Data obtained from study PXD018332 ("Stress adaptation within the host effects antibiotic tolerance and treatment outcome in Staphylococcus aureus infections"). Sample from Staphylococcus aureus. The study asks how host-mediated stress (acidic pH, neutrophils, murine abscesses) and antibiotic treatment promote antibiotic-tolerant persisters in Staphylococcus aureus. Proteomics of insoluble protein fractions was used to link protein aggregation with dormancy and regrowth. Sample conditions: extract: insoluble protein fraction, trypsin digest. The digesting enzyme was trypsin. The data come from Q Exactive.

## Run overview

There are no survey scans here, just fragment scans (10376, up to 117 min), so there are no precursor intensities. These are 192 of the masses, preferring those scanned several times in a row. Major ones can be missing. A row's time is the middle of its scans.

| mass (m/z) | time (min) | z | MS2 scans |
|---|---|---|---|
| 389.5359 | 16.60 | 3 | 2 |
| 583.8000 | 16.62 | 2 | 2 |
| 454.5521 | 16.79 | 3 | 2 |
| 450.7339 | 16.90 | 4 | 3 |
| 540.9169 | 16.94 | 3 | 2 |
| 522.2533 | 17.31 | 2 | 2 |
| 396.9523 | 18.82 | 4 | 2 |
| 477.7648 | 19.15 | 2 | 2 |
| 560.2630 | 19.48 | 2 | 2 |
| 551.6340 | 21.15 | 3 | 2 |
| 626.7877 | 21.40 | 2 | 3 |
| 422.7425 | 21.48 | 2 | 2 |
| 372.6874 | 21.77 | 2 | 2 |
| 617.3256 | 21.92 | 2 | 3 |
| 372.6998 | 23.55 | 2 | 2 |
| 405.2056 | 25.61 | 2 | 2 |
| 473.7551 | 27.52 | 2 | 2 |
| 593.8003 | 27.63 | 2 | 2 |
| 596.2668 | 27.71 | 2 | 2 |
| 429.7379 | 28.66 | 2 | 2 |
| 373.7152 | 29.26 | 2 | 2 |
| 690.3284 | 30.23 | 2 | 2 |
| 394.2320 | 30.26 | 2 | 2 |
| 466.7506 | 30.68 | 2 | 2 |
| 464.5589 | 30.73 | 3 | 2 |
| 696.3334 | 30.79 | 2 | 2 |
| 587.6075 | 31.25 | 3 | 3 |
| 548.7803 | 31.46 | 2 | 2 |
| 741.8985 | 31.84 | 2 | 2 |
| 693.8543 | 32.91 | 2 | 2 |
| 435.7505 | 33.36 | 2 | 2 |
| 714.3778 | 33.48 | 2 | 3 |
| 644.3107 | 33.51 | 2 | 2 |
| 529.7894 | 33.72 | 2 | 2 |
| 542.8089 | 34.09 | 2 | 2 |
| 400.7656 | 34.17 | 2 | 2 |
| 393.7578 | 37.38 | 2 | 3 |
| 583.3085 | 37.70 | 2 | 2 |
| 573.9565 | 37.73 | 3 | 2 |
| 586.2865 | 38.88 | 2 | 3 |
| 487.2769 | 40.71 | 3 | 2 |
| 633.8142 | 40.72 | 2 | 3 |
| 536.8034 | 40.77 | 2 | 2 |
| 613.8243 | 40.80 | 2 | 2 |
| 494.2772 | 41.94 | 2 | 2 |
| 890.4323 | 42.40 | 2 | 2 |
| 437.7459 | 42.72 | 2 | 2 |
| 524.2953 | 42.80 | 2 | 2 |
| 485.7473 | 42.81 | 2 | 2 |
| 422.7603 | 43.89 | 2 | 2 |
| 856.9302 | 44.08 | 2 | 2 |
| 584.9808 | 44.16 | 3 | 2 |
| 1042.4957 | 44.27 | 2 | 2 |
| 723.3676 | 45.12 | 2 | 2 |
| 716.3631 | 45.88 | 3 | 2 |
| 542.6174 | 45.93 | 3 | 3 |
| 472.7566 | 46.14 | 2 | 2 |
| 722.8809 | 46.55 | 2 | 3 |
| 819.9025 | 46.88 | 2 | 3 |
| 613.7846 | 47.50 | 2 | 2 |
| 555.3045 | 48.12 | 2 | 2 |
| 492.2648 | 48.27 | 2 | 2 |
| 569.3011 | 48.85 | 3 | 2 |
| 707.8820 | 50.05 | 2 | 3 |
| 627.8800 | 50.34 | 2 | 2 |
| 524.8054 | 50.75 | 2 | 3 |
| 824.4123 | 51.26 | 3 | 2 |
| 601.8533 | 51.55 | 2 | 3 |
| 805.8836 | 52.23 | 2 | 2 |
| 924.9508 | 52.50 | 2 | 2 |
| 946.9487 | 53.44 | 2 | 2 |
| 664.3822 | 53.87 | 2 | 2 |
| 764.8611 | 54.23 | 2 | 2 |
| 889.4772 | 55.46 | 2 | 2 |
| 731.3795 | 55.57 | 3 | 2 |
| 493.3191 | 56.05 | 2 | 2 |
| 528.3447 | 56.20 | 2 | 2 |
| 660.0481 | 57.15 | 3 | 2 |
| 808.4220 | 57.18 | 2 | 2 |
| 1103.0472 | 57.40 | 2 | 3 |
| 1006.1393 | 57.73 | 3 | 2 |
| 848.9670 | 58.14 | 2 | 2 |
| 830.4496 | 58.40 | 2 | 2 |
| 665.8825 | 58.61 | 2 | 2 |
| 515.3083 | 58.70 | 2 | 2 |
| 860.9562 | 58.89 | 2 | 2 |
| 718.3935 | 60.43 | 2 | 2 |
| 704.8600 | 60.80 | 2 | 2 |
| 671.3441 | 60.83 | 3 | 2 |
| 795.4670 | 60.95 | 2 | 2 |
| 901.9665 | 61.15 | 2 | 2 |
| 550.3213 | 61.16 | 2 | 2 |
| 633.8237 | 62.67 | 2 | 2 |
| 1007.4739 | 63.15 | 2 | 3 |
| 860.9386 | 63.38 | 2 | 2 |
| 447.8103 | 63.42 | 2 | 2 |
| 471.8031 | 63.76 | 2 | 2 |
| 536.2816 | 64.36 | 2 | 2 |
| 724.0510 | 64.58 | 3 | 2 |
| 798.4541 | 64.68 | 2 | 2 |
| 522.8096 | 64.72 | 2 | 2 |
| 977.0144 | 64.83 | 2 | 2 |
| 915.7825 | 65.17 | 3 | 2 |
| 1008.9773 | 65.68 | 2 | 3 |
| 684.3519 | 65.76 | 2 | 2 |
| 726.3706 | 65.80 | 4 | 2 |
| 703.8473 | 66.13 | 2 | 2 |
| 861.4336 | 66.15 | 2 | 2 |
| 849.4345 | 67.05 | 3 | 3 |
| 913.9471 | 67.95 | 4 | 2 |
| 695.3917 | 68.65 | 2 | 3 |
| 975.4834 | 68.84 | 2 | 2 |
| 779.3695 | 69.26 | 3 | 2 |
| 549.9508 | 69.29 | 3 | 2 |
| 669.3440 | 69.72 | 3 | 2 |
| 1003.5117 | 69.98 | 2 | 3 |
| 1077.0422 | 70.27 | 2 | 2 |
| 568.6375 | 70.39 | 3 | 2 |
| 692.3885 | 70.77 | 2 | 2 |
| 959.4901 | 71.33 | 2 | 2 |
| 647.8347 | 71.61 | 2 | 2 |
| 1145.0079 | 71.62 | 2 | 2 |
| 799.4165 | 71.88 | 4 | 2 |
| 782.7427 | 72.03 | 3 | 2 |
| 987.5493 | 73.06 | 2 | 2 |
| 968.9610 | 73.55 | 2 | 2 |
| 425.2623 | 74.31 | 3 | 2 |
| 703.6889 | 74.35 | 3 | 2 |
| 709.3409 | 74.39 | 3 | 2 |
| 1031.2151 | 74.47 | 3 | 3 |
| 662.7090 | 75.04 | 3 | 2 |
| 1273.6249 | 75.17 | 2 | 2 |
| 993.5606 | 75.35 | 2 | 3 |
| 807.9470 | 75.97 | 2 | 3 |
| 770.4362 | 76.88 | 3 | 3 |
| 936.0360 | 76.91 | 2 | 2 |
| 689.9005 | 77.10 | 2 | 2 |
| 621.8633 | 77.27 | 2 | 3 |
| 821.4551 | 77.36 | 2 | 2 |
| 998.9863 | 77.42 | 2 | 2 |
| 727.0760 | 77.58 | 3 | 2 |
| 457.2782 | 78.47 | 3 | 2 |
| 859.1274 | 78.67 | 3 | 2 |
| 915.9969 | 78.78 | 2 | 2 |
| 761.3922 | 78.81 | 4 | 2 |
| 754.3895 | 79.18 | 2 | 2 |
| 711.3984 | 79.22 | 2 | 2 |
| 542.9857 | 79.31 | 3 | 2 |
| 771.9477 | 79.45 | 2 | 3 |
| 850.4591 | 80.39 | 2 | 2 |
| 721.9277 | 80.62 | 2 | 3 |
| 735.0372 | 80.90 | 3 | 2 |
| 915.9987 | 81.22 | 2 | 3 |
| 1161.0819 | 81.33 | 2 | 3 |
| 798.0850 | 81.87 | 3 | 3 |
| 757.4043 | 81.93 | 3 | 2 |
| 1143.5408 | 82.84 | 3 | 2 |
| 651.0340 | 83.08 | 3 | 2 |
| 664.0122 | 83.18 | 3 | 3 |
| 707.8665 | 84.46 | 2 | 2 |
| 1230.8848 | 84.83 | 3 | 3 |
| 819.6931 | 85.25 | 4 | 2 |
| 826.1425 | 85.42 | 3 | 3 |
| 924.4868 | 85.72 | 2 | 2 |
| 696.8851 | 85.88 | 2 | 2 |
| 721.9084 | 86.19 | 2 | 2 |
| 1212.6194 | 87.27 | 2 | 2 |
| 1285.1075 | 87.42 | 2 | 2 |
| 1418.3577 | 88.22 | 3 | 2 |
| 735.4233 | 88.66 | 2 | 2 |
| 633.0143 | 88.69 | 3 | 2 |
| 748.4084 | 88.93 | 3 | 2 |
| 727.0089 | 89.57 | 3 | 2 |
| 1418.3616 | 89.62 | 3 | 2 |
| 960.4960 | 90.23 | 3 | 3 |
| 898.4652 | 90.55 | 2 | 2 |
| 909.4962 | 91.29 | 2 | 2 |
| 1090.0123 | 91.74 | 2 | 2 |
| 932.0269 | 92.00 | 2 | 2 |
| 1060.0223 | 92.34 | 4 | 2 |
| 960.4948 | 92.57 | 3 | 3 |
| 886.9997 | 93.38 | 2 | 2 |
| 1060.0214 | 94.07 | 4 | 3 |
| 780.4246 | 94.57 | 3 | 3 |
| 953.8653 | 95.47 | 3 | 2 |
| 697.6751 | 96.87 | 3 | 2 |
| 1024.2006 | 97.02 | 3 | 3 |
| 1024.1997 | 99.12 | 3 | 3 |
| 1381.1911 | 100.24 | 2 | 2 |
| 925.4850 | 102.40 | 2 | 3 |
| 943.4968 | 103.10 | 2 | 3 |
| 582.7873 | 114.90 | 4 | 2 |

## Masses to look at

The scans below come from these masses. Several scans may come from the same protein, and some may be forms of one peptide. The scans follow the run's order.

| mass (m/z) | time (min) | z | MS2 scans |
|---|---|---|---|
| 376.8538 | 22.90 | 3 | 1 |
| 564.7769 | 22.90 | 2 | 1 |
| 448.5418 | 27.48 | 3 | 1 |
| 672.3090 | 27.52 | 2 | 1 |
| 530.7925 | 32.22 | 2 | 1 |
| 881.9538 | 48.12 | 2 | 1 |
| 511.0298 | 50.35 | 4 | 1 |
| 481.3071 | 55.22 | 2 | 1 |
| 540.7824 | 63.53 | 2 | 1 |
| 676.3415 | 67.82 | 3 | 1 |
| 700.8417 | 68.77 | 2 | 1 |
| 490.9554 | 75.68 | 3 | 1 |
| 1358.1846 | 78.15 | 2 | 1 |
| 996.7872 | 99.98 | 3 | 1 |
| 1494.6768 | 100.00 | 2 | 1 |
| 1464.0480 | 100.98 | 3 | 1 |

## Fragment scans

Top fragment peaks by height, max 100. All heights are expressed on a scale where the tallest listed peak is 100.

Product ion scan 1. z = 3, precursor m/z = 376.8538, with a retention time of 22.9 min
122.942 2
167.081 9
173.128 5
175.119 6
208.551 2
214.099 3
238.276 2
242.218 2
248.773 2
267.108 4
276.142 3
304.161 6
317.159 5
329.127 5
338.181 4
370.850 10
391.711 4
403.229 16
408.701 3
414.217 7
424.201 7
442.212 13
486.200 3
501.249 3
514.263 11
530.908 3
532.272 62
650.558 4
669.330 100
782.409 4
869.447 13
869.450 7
Ion assignments:
175.12	y1
267.11	int HE
304.16	y2
329.13	b3-H2O
338.18	int SIH
370.85	p-H2O(3+)
391.71	y6(2+)
403.23	y3
442.21	b4-H2O
514.26	y4-H2O
532.27	y4
669.33	y5
782.41	y6
869.45	y7
Top candidate: QMSIHEVER
Reliability: 99%
Source protein: NAD-specific glutamate dehydrogenase (gluD, Q99VD0)

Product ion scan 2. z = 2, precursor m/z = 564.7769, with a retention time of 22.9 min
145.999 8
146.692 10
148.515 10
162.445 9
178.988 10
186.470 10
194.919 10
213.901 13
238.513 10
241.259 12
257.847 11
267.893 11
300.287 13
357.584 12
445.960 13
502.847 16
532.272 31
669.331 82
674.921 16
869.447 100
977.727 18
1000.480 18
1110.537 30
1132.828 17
Same neutral mass as scan 1, in a different charge state and at about the same time. Shared peaks include scan 1's y4, y5 and y7.
Ion assignments:
532.27	y4
669.33	y5
869.45	y7
1000.48	y8
Top candidate: QMSIHEVER
Reliability: 99%
Source protein: NAD-specific glutamate dehydrogenase (gluD, Q99VD0)

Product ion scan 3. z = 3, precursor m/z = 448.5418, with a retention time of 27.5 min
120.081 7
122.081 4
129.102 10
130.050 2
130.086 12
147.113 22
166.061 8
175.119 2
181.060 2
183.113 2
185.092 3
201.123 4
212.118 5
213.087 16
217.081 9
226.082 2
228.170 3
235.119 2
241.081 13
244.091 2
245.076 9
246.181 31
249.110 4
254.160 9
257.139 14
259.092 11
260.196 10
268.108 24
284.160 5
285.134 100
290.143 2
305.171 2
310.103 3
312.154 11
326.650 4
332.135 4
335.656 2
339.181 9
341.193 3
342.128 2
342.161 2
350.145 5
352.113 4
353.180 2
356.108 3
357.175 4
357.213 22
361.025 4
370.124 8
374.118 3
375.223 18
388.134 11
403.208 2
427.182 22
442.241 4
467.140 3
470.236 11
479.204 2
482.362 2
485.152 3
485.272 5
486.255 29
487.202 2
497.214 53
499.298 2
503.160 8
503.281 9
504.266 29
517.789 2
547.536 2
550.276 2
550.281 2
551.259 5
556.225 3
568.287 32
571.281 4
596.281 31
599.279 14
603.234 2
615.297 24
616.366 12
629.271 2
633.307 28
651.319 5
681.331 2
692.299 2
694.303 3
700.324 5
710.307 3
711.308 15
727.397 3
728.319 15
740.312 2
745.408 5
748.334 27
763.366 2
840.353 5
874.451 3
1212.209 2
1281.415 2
Ion assignments:
120.08	imm F
129.10	y1-H2O
130.09	y1-NH3
147.11	y1
185.09	int PD-CO
213.09	int PD
217.08	int DE-CO
228.17	y2-H2O
235.12	int HP
241.08	int EE-H2O
245.08	int DE
246.18	y2
249.11	b4(2+)
257.14	a2
259.09	int EE
285.13	b2
312.15	int PDV
350.15	int HPD
356.11	int DEE-H2O
357.21	y3-H2O
370.12	int EEE-H2O
374.12	int DEE
375.22	y3
388.13	int EEE
427.18	int PDVD
479.20	b4-H2O
486.26	y4-H2O
487.20	int EEEV
497.21	b4
503.16	int DEEE
504.27	y4
556.23	int PDVDE
568.29	a5
596.28	b5
615.30	y5-H2O
633.31	y5
711.31	b6
748.33	y6
840.35	b7
Top candidate: FHPDVDEEEVK
Reliability: 99%
Source protein: NAD-specific glutamate dehydrogenase (gluD, Q99VD0)

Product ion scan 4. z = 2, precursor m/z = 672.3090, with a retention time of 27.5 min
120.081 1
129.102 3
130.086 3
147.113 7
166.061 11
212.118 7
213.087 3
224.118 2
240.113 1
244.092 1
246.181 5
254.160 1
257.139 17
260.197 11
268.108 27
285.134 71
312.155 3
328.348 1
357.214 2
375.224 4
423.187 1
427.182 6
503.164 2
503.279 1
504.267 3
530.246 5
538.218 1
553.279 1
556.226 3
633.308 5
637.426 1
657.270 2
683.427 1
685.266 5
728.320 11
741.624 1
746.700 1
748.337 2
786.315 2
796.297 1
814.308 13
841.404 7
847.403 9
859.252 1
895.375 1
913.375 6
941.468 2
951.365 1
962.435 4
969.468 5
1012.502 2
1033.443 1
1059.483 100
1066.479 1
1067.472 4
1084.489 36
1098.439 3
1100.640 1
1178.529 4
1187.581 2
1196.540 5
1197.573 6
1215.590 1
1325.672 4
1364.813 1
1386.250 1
The same neutral mass as scan 3, at another charge and at about the same time. The peaks in common include that scan's b2, y1, y2, y3, y4, y5 and y6.
Ion assignments:
120.08	imm F
129.10	y1-H2O
130.09	y1-NH3
147.11	y1
213.09	int PD
246.18	y2
257.14	a2
285.13	b2
312.16	int PDV
357.21	y3-H2O
375.22	y3
427.18	int PDVD
503.16	int DEEE
504.27	y4
530.25	y9(2+)
556.23	int PDVDE
633.31	y5
685.27	int PDVDEE
748.34	y6
847.40	y7
962.44	y8
1059.48	y9
1098.44	b9
1178.53	y10-H2O
1196.54	y10
Top candidate: FHPDVDEEEVK
Reliability: 99%
Source protein: NAD-specific glutamate dehydrogenase (gluD, Q99VD0)

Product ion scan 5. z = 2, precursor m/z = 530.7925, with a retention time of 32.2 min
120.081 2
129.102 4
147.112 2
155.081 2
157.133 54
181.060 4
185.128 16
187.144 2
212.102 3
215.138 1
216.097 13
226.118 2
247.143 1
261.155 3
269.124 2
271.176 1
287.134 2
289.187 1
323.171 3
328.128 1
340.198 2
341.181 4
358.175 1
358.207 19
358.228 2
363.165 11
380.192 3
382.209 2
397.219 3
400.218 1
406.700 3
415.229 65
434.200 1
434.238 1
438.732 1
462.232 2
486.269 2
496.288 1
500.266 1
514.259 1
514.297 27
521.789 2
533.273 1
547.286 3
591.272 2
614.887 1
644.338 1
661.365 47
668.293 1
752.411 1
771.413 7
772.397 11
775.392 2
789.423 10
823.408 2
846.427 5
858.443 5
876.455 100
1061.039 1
Ion assignments:
120.08	imm F
129.10	y1-H2O
147.11	y1
155.08	int GP
157.13	a2
185.13	b2
212.10	int PN
216.10	int SQ
247.14	int FV
261.16	y2
269.12	int GPN
340.20	y3-H2O
341.18	y3-NH3
358.21	y3
363.17	int SQF
382.21	b4-H2O
397.22	y4-H2O
400.22	b4
415.23	y4
438.73	y8(2+)
462.23	int SQFV
486.27	y9-H2O(2+)
514.30	y5
521.79	p-H2O(2+)
547.29	b5
644.34	y6-NH3
661.37	y6
772.40	y7-NH3
789.42	y7
858.44	y8-H2O
876.46	y8
Top candidate: AISQFVGPNK
Reliability: 99%
Source protein: NAD-specific glutamate dehydrogenase (gluD, Q99VD0)

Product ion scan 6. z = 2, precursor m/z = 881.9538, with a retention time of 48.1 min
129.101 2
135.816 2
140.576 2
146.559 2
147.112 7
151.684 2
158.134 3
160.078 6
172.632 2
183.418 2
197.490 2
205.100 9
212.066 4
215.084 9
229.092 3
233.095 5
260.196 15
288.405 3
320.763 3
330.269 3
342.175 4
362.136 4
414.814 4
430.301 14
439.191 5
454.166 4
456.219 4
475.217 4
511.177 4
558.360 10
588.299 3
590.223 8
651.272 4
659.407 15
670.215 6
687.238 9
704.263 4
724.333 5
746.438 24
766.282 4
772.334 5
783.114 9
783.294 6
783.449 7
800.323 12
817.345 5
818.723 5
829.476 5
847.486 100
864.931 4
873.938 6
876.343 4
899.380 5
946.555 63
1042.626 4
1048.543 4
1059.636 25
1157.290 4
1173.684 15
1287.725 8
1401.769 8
Ion assignments:
129.10	y1-H2O
147.11	y1
205.10	a2
215.08	b2-H2O
229.09	int NN
233.10	b2
260.20	y2
342.18	int NNL
362.14	b3
430.30	y4
456.22	int NNNL
558.36	y5
590.22	b5
659.41	y6
687.24	b6-NH3
704.26	b6
746.44	y7
800.32	b7-NH3
817.35	b7
829.48	y8-H2O
847.49	y8
899.38	b8-NH3
946.56	y9
1059.64	y10
1173.68	y11
1287.73	y12
1401.77	y13
Top candidate: MTENNNLVTSTQGIIK
Reliability: 99%
Source protein: NAD-specific glutamate dehydrogenase (gluD, Q99VD0)

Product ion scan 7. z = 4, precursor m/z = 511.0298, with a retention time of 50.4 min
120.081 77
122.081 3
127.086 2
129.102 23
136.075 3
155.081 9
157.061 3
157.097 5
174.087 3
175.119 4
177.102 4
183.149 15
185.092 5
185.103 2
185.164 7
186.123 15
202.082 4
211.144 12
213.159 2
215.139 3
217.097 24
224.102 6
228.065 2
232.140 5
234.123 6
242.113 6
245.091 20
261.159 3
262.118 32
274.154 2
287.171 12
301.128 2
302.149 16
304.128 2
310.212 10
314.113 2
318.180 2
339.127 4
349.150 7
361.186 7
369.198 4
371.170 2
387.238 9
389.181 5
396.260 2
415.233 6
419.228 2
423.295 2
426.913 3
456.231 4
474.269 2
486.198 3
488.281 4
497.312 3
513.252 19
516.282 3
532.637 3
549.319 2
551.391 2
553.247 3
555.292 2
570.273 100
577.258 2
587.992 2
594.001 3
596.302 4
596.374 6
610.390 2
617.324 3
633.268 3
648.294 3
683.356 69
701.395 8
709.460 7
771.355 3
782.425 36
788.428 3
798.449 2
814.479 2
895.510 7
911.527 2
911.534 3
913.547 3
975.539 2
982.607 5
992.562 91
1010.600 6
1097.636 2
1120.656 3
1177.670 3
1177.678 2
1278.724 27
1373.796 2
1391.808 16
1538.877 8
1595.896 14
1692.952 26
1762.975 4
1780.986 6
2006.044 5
Ion assignments:
120.08	imm F
127.09	int PG-CO
155.08	int PG
157.10	int SP-CO
174.09	int NS-CO
175.12	y1
183.15	int PI-CO
185.09	int SP
185.10	y3(2+)
185.16	int IV-CO
186.12	int GK
202.08	int NS
211.14	int PI
213.16	int IV
215.14	int IT
224.10	int SPG-H2O
232.14	y2
234.12	a2
242.11	int SPG
245.09	b2-NH3
261.16	int FI
262.12	b2
287.17	int TGK
302.15	int PGF
310.21	int PIV
318.18	int GFI
349.15	b3
369.20	y3
389.18	int SPGF
396.26	int GKPI
415.23	int PGFI
419.23	int GFIT
423.30	int PIVL
426.91	y13(3+)
456.23	y4
486.20	b5-NH3
513.25	y5
516.28	int PGFIT
532.64	y16(3+)
553.25	y6-NH3
570.27	y6
594.00	y18(3+)
633.27	b6-NH3
683.36	y7
782.43	y8
798.45	y16(2+)
895.51	y9
975.54	y10-NH3
992.56	y10
1120.66	y11
1177.68	y12
1278.72	y13
1373.80	y14-H2O
1391.81	y14
1538.88	y15
1595.90	y16
1692.95	y17
Top candidate: FNSPGFITGKPIVLGGSHGR
Reliability: 99%
Source protein: NAD-specific glutamate dehydrogenase (gluD, Q99VD0)

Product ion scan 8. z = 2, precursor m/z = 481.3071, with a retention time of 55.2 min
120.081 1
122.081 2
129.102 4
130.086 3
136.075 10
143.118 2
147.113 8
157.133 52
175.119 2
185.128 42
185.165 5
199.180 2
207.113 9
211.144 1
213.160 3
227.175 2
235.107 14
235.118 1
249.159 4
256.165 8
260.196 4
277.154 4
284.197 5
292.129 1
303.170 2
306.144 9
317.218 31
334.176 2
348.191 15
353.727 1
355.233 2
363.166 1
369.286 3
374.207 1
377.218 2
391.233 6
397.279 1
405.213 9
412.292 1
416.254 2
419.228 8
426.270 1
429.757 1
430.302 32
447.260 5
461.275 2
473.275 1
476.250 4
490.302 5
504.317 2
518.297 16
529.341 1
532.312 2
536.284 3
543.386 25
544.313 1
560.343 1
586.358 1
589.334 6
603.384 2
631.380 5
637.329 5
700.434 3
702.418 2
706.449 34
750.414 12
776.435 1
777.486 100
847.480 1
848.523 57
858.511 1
Ion assignments:
129.10	y1-H2O
130.09	y1-NH3
136.08	imm Y
147.11	y1
157.13	a2
185.13	b2
199.18	int II-CO
207.11	int AY-CO
227.18	int II
235.11	int AY
249.16	int YI-CO
256.17	b3
260.20	y2
277.15	int YI
284.20	int IIG
306.14	int AAY
317.22	y3
348.19	int AYI
353.73	y6(2+)
391.23	a4
397.28	int IIGI
412.29	y4-H2O
416.25	y8-NH3(2+)
419.23	b4
430.30	y4
447.26	int YIIG
461.28	int AYII
504.32	a5
532.31	b5
543.39	y5
702.42	b7
706.45	y6
777.49	y7
848.52	y8
Top candidate: LAAYIIGIK
Reliability: 99%
Source protein: NAD-specific glutamate dehydrogenase (gluD, Q99VD0)

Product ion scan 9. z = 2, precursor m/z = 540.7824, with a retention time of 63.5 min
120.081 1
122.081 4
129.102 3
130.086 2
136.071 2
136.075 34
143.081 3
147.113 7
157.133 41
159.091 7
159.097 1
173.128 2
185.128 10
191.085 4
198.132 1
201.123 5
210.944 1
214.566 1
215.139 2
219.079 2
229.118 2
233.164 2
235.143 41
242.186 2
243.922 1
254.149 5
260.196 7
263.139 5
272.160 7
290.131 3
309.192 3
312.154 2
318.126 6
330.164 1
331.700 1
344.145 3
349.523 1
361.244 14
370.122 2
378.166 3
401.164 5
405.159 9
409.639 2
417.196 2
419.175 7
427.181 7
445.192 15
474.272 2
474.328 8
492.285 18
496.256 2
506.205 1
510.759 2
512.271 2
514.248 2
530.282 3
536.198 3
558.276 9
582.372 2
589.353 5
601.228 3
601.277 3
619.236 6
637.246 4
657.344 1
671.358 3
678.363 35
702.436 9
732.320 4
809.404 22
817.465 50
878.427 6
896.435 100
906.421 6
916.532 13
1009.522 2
Ion assignments:
129.10	y1-H2O
130.09	y1-NH3
147.11	y1
157.13	a2
159.09	imm W
173.13	int LS-CO
185.13	b2
191.09	int SM-CO
201.12	int LS
215.14	int TL
219.08	int SM
242.19	y2-H2O
254.15	b3-H2O
260.20	y2
272.16	b3
290.13	int MW-CO
318.13	int MW
361.24	y3
401.16	int WMT-H2O
405.16	int SMW
419.18	int WMT
474.27	y4-H2O
492.29	y4
496.26	y8-H2O(2+)
536.20	int SMWM
678.36	y5
809.40	y6
878.43	y7-H2O
896.44	y7
1009.52	y8
Top candidate: ALSMWMTLK
Reliability: 99%
Source protein: NAD-specific glutamate dehydrogenase (gluD, Q99VD0)
Probable second peptide in the scan: YVDLDTLLK, charge 2, m/z 540.30; its peaks: b2 263.14, b3 378.17, y4 474.33, y5 589.35, y6 702.44, y7 817.47, y8 916.53

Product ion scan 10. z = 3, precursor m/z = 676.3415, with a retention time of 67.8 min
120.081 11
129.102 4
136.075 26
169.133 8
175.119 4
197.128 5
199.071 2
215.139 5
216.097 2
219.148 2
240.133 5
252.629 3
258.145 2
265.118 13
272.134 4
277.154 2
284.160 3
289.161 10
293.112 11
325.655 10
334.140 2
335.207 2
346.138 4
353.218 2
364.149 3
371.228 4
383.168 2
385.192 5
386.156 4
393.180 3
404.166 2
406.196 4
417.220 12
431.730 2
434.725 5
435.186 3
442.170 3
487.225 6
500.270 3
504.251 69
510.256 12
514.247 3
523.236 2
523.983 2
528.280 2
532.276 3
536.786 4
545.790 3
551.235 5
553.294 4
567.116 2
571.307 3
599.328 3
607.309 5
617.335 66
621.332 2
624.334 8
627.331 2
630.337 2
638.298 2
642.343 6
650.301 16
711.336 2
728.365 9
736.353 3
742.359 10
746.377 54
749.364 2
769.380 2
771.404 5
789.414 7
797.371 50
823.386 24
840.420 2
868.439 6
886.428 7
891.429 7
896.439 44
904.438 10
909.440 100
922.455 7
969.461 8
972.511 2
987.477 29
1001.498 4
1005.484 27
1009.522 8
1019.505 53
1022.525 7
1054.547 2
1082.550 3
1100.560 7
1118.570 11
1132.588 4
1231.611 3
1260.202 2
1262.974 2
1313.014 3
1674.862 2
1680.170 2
Ion assignments:
120.08	imm F
136.08	imm Y
175.12	y1
197.13	int TI-H2O
215.14	int TI
216.10	int SQ
240.13	b2-H2O
252.63	y4(2+)
258.15	b2
265.12	int YE-CO
272.13	y2-NH3
277.15	b5-H2O(2+)
289.16	y2
293.11	int YE
334.14	int AFD
346.14	int FDT-H2O
353.22	b3-H2O
364.15	int FDT
371.23	b3
406.20	int IYE
417.22	y3
435.19	int AFDT
487.23	y4-NH3
500.27	b4
504.25	y4
553.29	b5-H2O
571.31	b5
599.33	y5-H2O
617.34	y5
624.33	b6-H2O
642.34	b6
728.37	y6-H2O
746.38	y6
771.40	b7-H2O
789.41	b7
886.43	b8-H2O
891.43	y7-H2O
904.44	b8
909.44	y7
987.48	b9-H2O
1005.48	b9
1022.53	y8
1100.56	b10-H2O
1118.57	b10
Top candidate: EKLEAAFDTIYELSQNR
Reliability: 99%
Source protein: NAD-specific glutamate dehydrogenase (gluD, Q99VD0)

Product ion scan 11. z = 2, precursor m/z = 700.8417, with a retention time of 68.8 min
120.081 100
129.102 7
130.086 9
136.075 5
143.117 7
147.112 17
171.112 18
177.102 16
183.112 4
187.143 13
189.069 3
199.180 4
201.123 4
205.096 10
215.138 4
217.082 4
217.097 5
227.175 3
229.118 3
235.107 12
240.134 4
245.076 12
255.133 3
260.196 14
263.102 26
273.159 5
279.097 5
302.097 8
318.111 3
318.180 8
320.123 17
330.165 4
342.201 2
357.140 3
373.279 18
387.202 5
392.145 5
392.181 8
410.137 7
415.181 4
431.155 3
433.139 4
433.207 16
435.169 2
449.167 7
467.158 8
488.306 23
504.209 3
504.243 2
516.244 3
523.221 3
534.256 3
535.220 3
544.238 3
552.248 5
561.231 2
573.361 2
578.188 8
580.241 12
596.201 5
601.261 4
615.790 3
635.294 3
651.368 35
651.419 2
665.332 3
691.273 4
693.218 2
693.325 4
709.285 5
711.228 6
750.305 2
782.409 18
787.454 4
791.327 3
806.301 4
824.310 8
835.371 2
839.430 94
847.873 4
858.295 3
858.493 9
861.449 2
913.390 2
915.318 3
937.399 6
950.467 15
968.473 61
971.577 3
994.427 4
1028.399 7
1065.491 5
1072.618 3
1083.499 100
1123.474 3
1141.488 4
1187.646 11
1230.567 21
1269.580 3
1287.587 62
Ion assignments:
120.08	imm F
129.10	y1-H2O
130.09	y1-NH3
136.08	imm Y
143.12	a2
147.11	y1
171.11	b2
177.10	int GF-CO
189.07	int GM
199.18	int LI-CO
201.12	int DL-CO
205.10	int GF
217.08	int DE-CO
227.18	int LI
229.12	int DL
235.11	int FD-CO
245.08	int DE
260.20	y2
263.10	int FD
279.10	int YD
302.10	int DEG
318.11	int EGM
318.18	b3
320.12	int GFD
342.20	int DLI
373.28	y3
392.15	int FDE
392.18	int YDL
410.14	int MYD
433.14	int DEGM
433.21	b4
449.17	int GFDE
467.16	int GMYD
488.31	y4
523.22	int MYDL
544.24	b5-H2O
601.26	b6-H2O
615.79	y10(2+)
635.29	y11-H2O(2+)
651.37	y5
750.31	b7
782.41	y6
839.43	y7
950.47	y8-H2O
968.47	y8
1028.40	b9
1065.49	y9-H2O
1083.50	y9
1123.47	b10-H2O
1141.49	b10
1230.57	y10
1269.58	y11-H2O
1287.59	y11
Top candidate: LGFDEGMYDLIK
Reliability: 99%
Source protein: NAD-specific glutamate dehydrogenase (gluD, Q99VD0)

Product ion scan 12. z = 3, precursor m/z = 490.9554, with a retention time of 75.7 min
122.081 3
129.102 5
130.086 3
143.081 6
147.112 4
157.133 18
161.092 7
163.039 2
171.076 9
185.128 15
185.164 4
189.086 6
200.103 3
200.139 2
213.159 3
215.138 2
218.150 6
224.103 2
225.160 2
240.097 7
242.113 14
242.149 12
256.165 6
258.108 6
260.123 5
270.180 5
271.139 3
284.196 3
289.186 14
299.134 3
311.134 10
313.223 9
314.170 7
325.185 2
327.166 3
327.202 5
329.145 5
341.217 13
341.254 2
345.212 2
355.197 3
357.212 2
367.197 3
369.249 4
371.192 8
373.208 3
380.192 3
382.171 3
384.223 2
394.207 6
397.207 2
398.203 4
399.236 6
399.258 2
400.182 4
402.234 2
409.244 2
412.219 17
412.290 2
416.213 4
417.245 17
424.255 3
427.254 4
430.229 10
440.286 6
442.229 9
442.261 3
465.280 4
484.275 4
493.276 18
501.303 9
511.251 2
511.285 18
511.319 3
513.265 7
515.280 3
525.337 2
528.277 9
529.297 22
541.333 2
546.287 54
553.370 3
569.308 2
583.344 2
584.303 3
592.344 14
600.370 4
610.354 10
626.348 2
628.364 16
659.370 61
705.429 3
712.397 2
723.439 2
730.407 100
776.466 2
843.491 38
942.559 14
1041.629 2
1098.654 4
Ion assignments:
129.10	y1-H2O
130.09	y1-NH3
143.08	int AA
147.11	y1
157.13	int AL-CO
161.09	a2
171.08	b2-H2O
185.13	int AL
185.16	int VI-CO
189.09	b2
200.10	int QA
200.14	y2-H2O
213.16	int VI
218.15	y2
240.10	int EQ-H2O
242.11	b3-H2O
242.15	int ALG
256.17	int GVV
258.11	int EQ
260.12	b3
270.18	int LGV
271.14	int QAA
284.20	int VIA
289.19	y3
311.13	int EQA-H2O
314.17	int AIE
329.15	int EQA
341.22	int ALGV
345.21	a4
355.20	b4-H2O
369.25	int LGVV
371.19	int IEQ
373.21	b4
399.24	y4-H2O
400.18	int EQAA
402.23	a5
412.22	b5-H2O
417.25	y4
427.25	int IAIE
430.23	b5
442.23	int AIEQ
501.30	a6
511.29	b6-H2O
528.28	y5-H2O
529.30	b6
546.29	y5
600.37	a7
610.35	b7-H2O
628.36	b7
659.37	y6
712.40	y7-H2O
723.44	b8-H2O
730.41	y7
843.49	y8
942.56	y9
1041.63	y10
1098.65	y11
Top candidate: STALGVVIAIEQAAK
Reliability: 99%
Source protein: NAD-specific glutamate dehydrogenase (gluD, Q99VD0)

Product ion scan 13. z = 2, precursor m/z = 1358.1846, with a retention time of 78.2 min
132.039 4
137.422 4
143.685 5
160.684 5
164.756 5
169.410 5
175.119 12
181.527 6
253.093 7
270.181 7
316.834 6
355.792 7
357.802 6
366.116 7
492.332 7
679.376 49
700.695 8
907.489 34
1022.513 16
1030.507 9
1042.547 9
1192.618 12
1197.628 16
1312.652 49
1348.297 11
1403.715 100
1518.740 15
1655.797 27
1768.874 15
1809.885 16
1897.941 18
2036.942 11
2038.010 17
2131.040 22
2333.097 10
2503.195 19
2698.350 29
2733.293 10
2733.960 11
Ion assignments:
175.12	y1
253.09	int HD
270.18	b3
679.38	y5
907.49	y7
1022.51	y8
1030.51	y18(2+)
1042.55	b11-H2O
1192.62	y10
1197.63	b12
1312.65	b13
1403.72	y12
1518.74	y13
1655.80	y14
1768.87	y15
2131.04	y19
2333.10	y21
2503.20	y23
Top candidate: IVGISDAYGALHDPNGLDIDYLLDR
Reliability: 99%
Source protein: NAD-specific glutamate dehydrogenase (gluD, Q99VD0)

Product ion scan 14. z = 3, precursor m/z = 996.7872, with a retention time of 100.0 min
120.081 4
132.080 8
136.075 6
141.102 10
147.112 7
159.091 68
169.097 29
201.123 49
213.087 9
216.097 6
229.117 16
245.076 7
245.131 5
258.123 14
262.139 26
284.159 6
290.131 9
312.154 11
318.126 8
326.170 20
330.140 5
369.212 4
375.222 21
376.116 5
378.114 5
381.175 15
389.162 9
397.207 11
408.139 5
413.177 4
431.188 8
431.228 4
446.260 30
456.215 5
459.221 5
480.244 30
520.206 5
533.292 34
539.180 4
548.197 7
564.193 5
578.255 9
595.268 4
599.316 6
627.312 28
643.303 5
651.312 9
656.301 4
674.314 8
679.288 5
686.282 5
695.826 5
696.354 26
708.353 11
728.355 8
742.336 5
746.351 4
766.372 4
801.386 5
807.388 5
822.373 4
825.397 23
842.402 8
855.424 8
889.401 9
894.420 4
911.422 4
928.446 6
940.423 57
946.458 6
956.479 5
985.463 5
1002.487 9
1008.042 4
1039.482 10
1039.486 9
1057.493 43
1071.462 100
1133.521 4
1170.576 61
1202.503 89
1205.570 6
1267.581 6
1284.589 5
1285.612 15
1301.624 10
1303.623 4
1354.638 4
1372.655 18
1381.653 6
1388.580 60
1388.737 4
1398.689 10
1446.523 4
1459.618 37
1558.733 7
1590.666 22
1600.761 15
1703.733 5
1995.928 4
Ion assignments:
120.08	imm F
136.08	imm Y
141.10	int PA-CO
147.11	y1
159.09	imm W
169.10	int PA
201.12	a2
213.09	int PD
216.10	int TN
229.12	b2
245.08	int DE
245.13	int IM
258.12	int AW
262.14	y2
290.13	int WM-CO
312.15	int PDV
318.13	int WM
326.17	b3
330.14	int NSQ
369.21	a4
375.22	y3
376.12	int MDE
378.11	int MMD
381.18	int PAPD
389.16	int MAW
397.21	b4
408.14	int DEY
431.19	int TNSQ
446.26	y4
459.22	int PDVF
480.24	int PAPDV
520.21	int MAWM
533.29	y5
539.18	int MDEY
564.19	int WMMD
627.31	int PAPDVF
674.31	int PDVFTN
686.28	y11-NH3(2+)
696.35	y6
708.35	b7
807.39	y7-H2O
825.40	y7
855.42	b8
940.42	y8
1071.46	y9
1202.50	y10
1267.58	b12-H2O
1285.61	b12
1381.65	b13-NH3
1388.58	y11
1398.69	b13
1459.62	y12
1590.67	y13
1600.76	b15
1703.73	y14
Top candidate: DIPAPDVFTNSQIMAWMMDEYSALDK
Reliability: 99%
Source protein: NAD-specific glutamate dehydrogenase (gluD, Q99VD0)

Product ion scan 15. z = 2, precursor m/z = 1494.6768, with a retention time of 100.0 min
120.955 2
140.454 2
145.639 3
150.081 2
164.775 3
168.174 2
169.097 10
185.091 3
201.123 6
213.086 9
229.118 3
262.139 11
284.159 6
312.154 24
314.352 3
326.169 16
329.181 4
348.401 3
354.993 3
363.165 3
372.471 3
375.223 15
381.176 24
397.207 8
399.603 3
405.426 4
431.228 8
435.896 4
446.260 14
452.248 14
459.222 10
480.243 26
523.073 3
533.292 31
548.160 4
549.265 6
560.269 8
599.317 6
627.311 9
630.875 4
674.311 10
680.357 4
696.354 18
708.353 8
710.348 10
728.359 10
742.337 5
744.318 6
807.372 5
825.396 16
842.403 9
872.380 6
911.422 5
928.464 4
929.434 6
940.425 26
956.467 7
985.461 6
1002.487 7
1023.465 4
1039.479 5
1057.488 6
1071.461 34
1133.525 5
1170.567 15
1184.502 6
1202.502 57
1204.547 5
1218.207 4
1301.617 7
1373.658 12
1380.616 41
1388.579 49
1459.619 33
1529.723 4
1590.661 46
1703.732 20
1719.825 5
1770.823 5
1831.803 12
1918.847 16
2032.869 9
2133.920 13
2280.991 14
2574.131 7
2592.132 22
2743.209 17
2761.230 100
Same neutral mass as scan 14, at another charge and at about the same time. Recurring here: that scan's y7, y8, y9, y10, y11, y12, y13 and y14.
Ion assignments:
169.10	int PA
185.09	int PD-CO
201.12	a2
213.09	int PD
229.12	b2
262.14	y2
312.15	int PDV
326.17	b3
329.18	int SQI
363.17	int FTN
375.22	y3
381.18	int PAPD
397.21	b4
446.26	y4
459.22	int PDVF
480.24	int PAPDV
533.29	y5
560.27	int PDVFT
627.31	int PAPDVF
674.31	int PDVFTN
680.36	a7
696.35	y6
708.35	b7
825.40	y7
940.43	y8
956.47	b9
1071.46	y9
1184.50	y10-H2O
1202.50	y10
1380.62	y24(2+)
1388.58	y11
1459.62	y12
1529.72	b14
1590.66	y13
1703.73	y14
1831.80	y15
1918.85	y16
2032.87	y17
2133.92	y18
2280.99	y19
2574.13	y22-H2O
2592.13	y22
2743.21	y24-NH3
Top candidate: DIPAPDVFTNSQIMAWMMDEYSALDK
Reliability: 99%
Source protein: NAD-specific glutamate dehydrogenase (gluD, Q99VD0)

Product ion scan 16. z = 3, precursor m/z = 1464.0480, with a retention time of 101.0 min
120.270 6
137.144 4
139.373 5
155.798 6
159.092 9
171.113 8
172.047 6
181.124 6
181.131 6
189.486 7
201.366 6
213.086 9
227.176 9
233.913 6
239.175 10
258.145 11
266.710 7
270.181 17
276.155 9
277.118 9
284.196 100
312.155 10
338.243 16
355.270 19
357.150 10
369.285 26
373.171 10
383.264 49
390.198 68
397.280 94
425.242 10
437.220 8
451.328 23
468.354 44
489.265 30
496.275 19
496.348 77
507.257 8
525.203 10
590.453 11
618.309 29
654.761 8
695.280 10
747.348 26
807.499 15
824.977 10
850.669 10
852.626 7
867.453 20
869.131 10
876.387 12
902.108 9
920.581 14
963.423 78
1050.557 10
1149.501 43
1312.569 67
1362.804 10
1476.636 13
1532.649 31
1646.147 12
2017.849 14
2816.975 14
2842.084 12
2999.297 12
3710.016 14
Ion assignments:
159.09	imm W
171.11	b2
213.09	int PD
227.18	int IL
258.15	y2-H2O
276.16	y2
277.12	int FE
284.20	b3
312.16	int VPD
357.15	int QNN
369.29	a4
373.17	y3-NH3
390.20	y3
397.28	b4
425.24	int LVPD
468.35	a5
489.27	y4
496.28	int PDVLA
496.35	b5
618.31	y5
747.35	y6
807.50	b8
876.39	y7
920.58	b9
963.42	y8
1149.50	y9
1312.57	y10
1362.80	b15
1532.65	y12
Top candidate: GILLVPDVLASAGGVTVSYFEWVQNNQGYYWSEEEVNEK
Reliability: 90%
Source protein: NAD-specific glutamate dehydrogenase (gluD, Q99VD0)

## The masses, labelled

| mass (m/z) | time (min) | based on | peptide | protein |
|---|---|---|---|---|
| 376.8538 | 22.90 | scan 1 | QMSIHEVER | gluD |
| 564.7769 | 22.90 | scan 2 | QMSIHEVER | gluD |
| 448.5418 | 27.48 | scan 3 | FHPDVDEEEVK | gluD |
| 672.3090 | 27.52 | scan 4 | FHPDVDEEEVK | gluD |
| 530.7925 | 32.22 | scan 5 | AISQFVGPNK | gluD |
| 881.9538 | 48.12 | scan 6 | MTENNNLVTSTQGIIK | gluD |
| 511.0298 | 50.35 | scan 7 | FNSPGFITGKPIVLGGSHGR | gluD |
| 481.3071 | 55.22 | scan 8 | LAAYIIGIK | gluD |
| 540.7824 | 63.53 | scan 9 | ALSMWMTLK | gluD |
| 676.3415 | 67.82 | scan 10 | EKLEAAFDTIYELSQNR | gluD |
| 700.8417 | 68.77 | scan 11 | LGFDEGMYDLIK | gluD |
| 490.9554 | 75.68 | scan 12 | STALGVVIAIEQAAK | gluD |
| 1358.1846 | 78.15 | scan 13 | IVGISDAYGALHDPNGLDIDYLLDR | gluD |
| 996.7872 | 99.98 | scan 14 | DIPAPDVFTNSQIMAWMMDEYSALDK | gluD |
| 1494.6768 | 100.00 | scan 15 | DIPAPDVFTNSQIMAWMMDEYSALDK | gluD |
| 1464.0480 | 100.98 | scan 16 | GILLVPDVLASAGGVTVSYFEWVQNNQGYYWSEEEVNEK | gluD |

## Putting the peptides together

- Scans 1, 2, 3, 4, 5, 6, 7, 8, 9, 10, 11, 12, 13, 14, 15 and 16: 13 peptides of NAD-specific glutamate dehydrogenase (gluD, Q99VD0). These scans cover residues 1-16, 22-33, 75-94, 115-123, 131-186, 189-203, 237-261, 331-369, 372-388 and 394-402 of its 414 residues.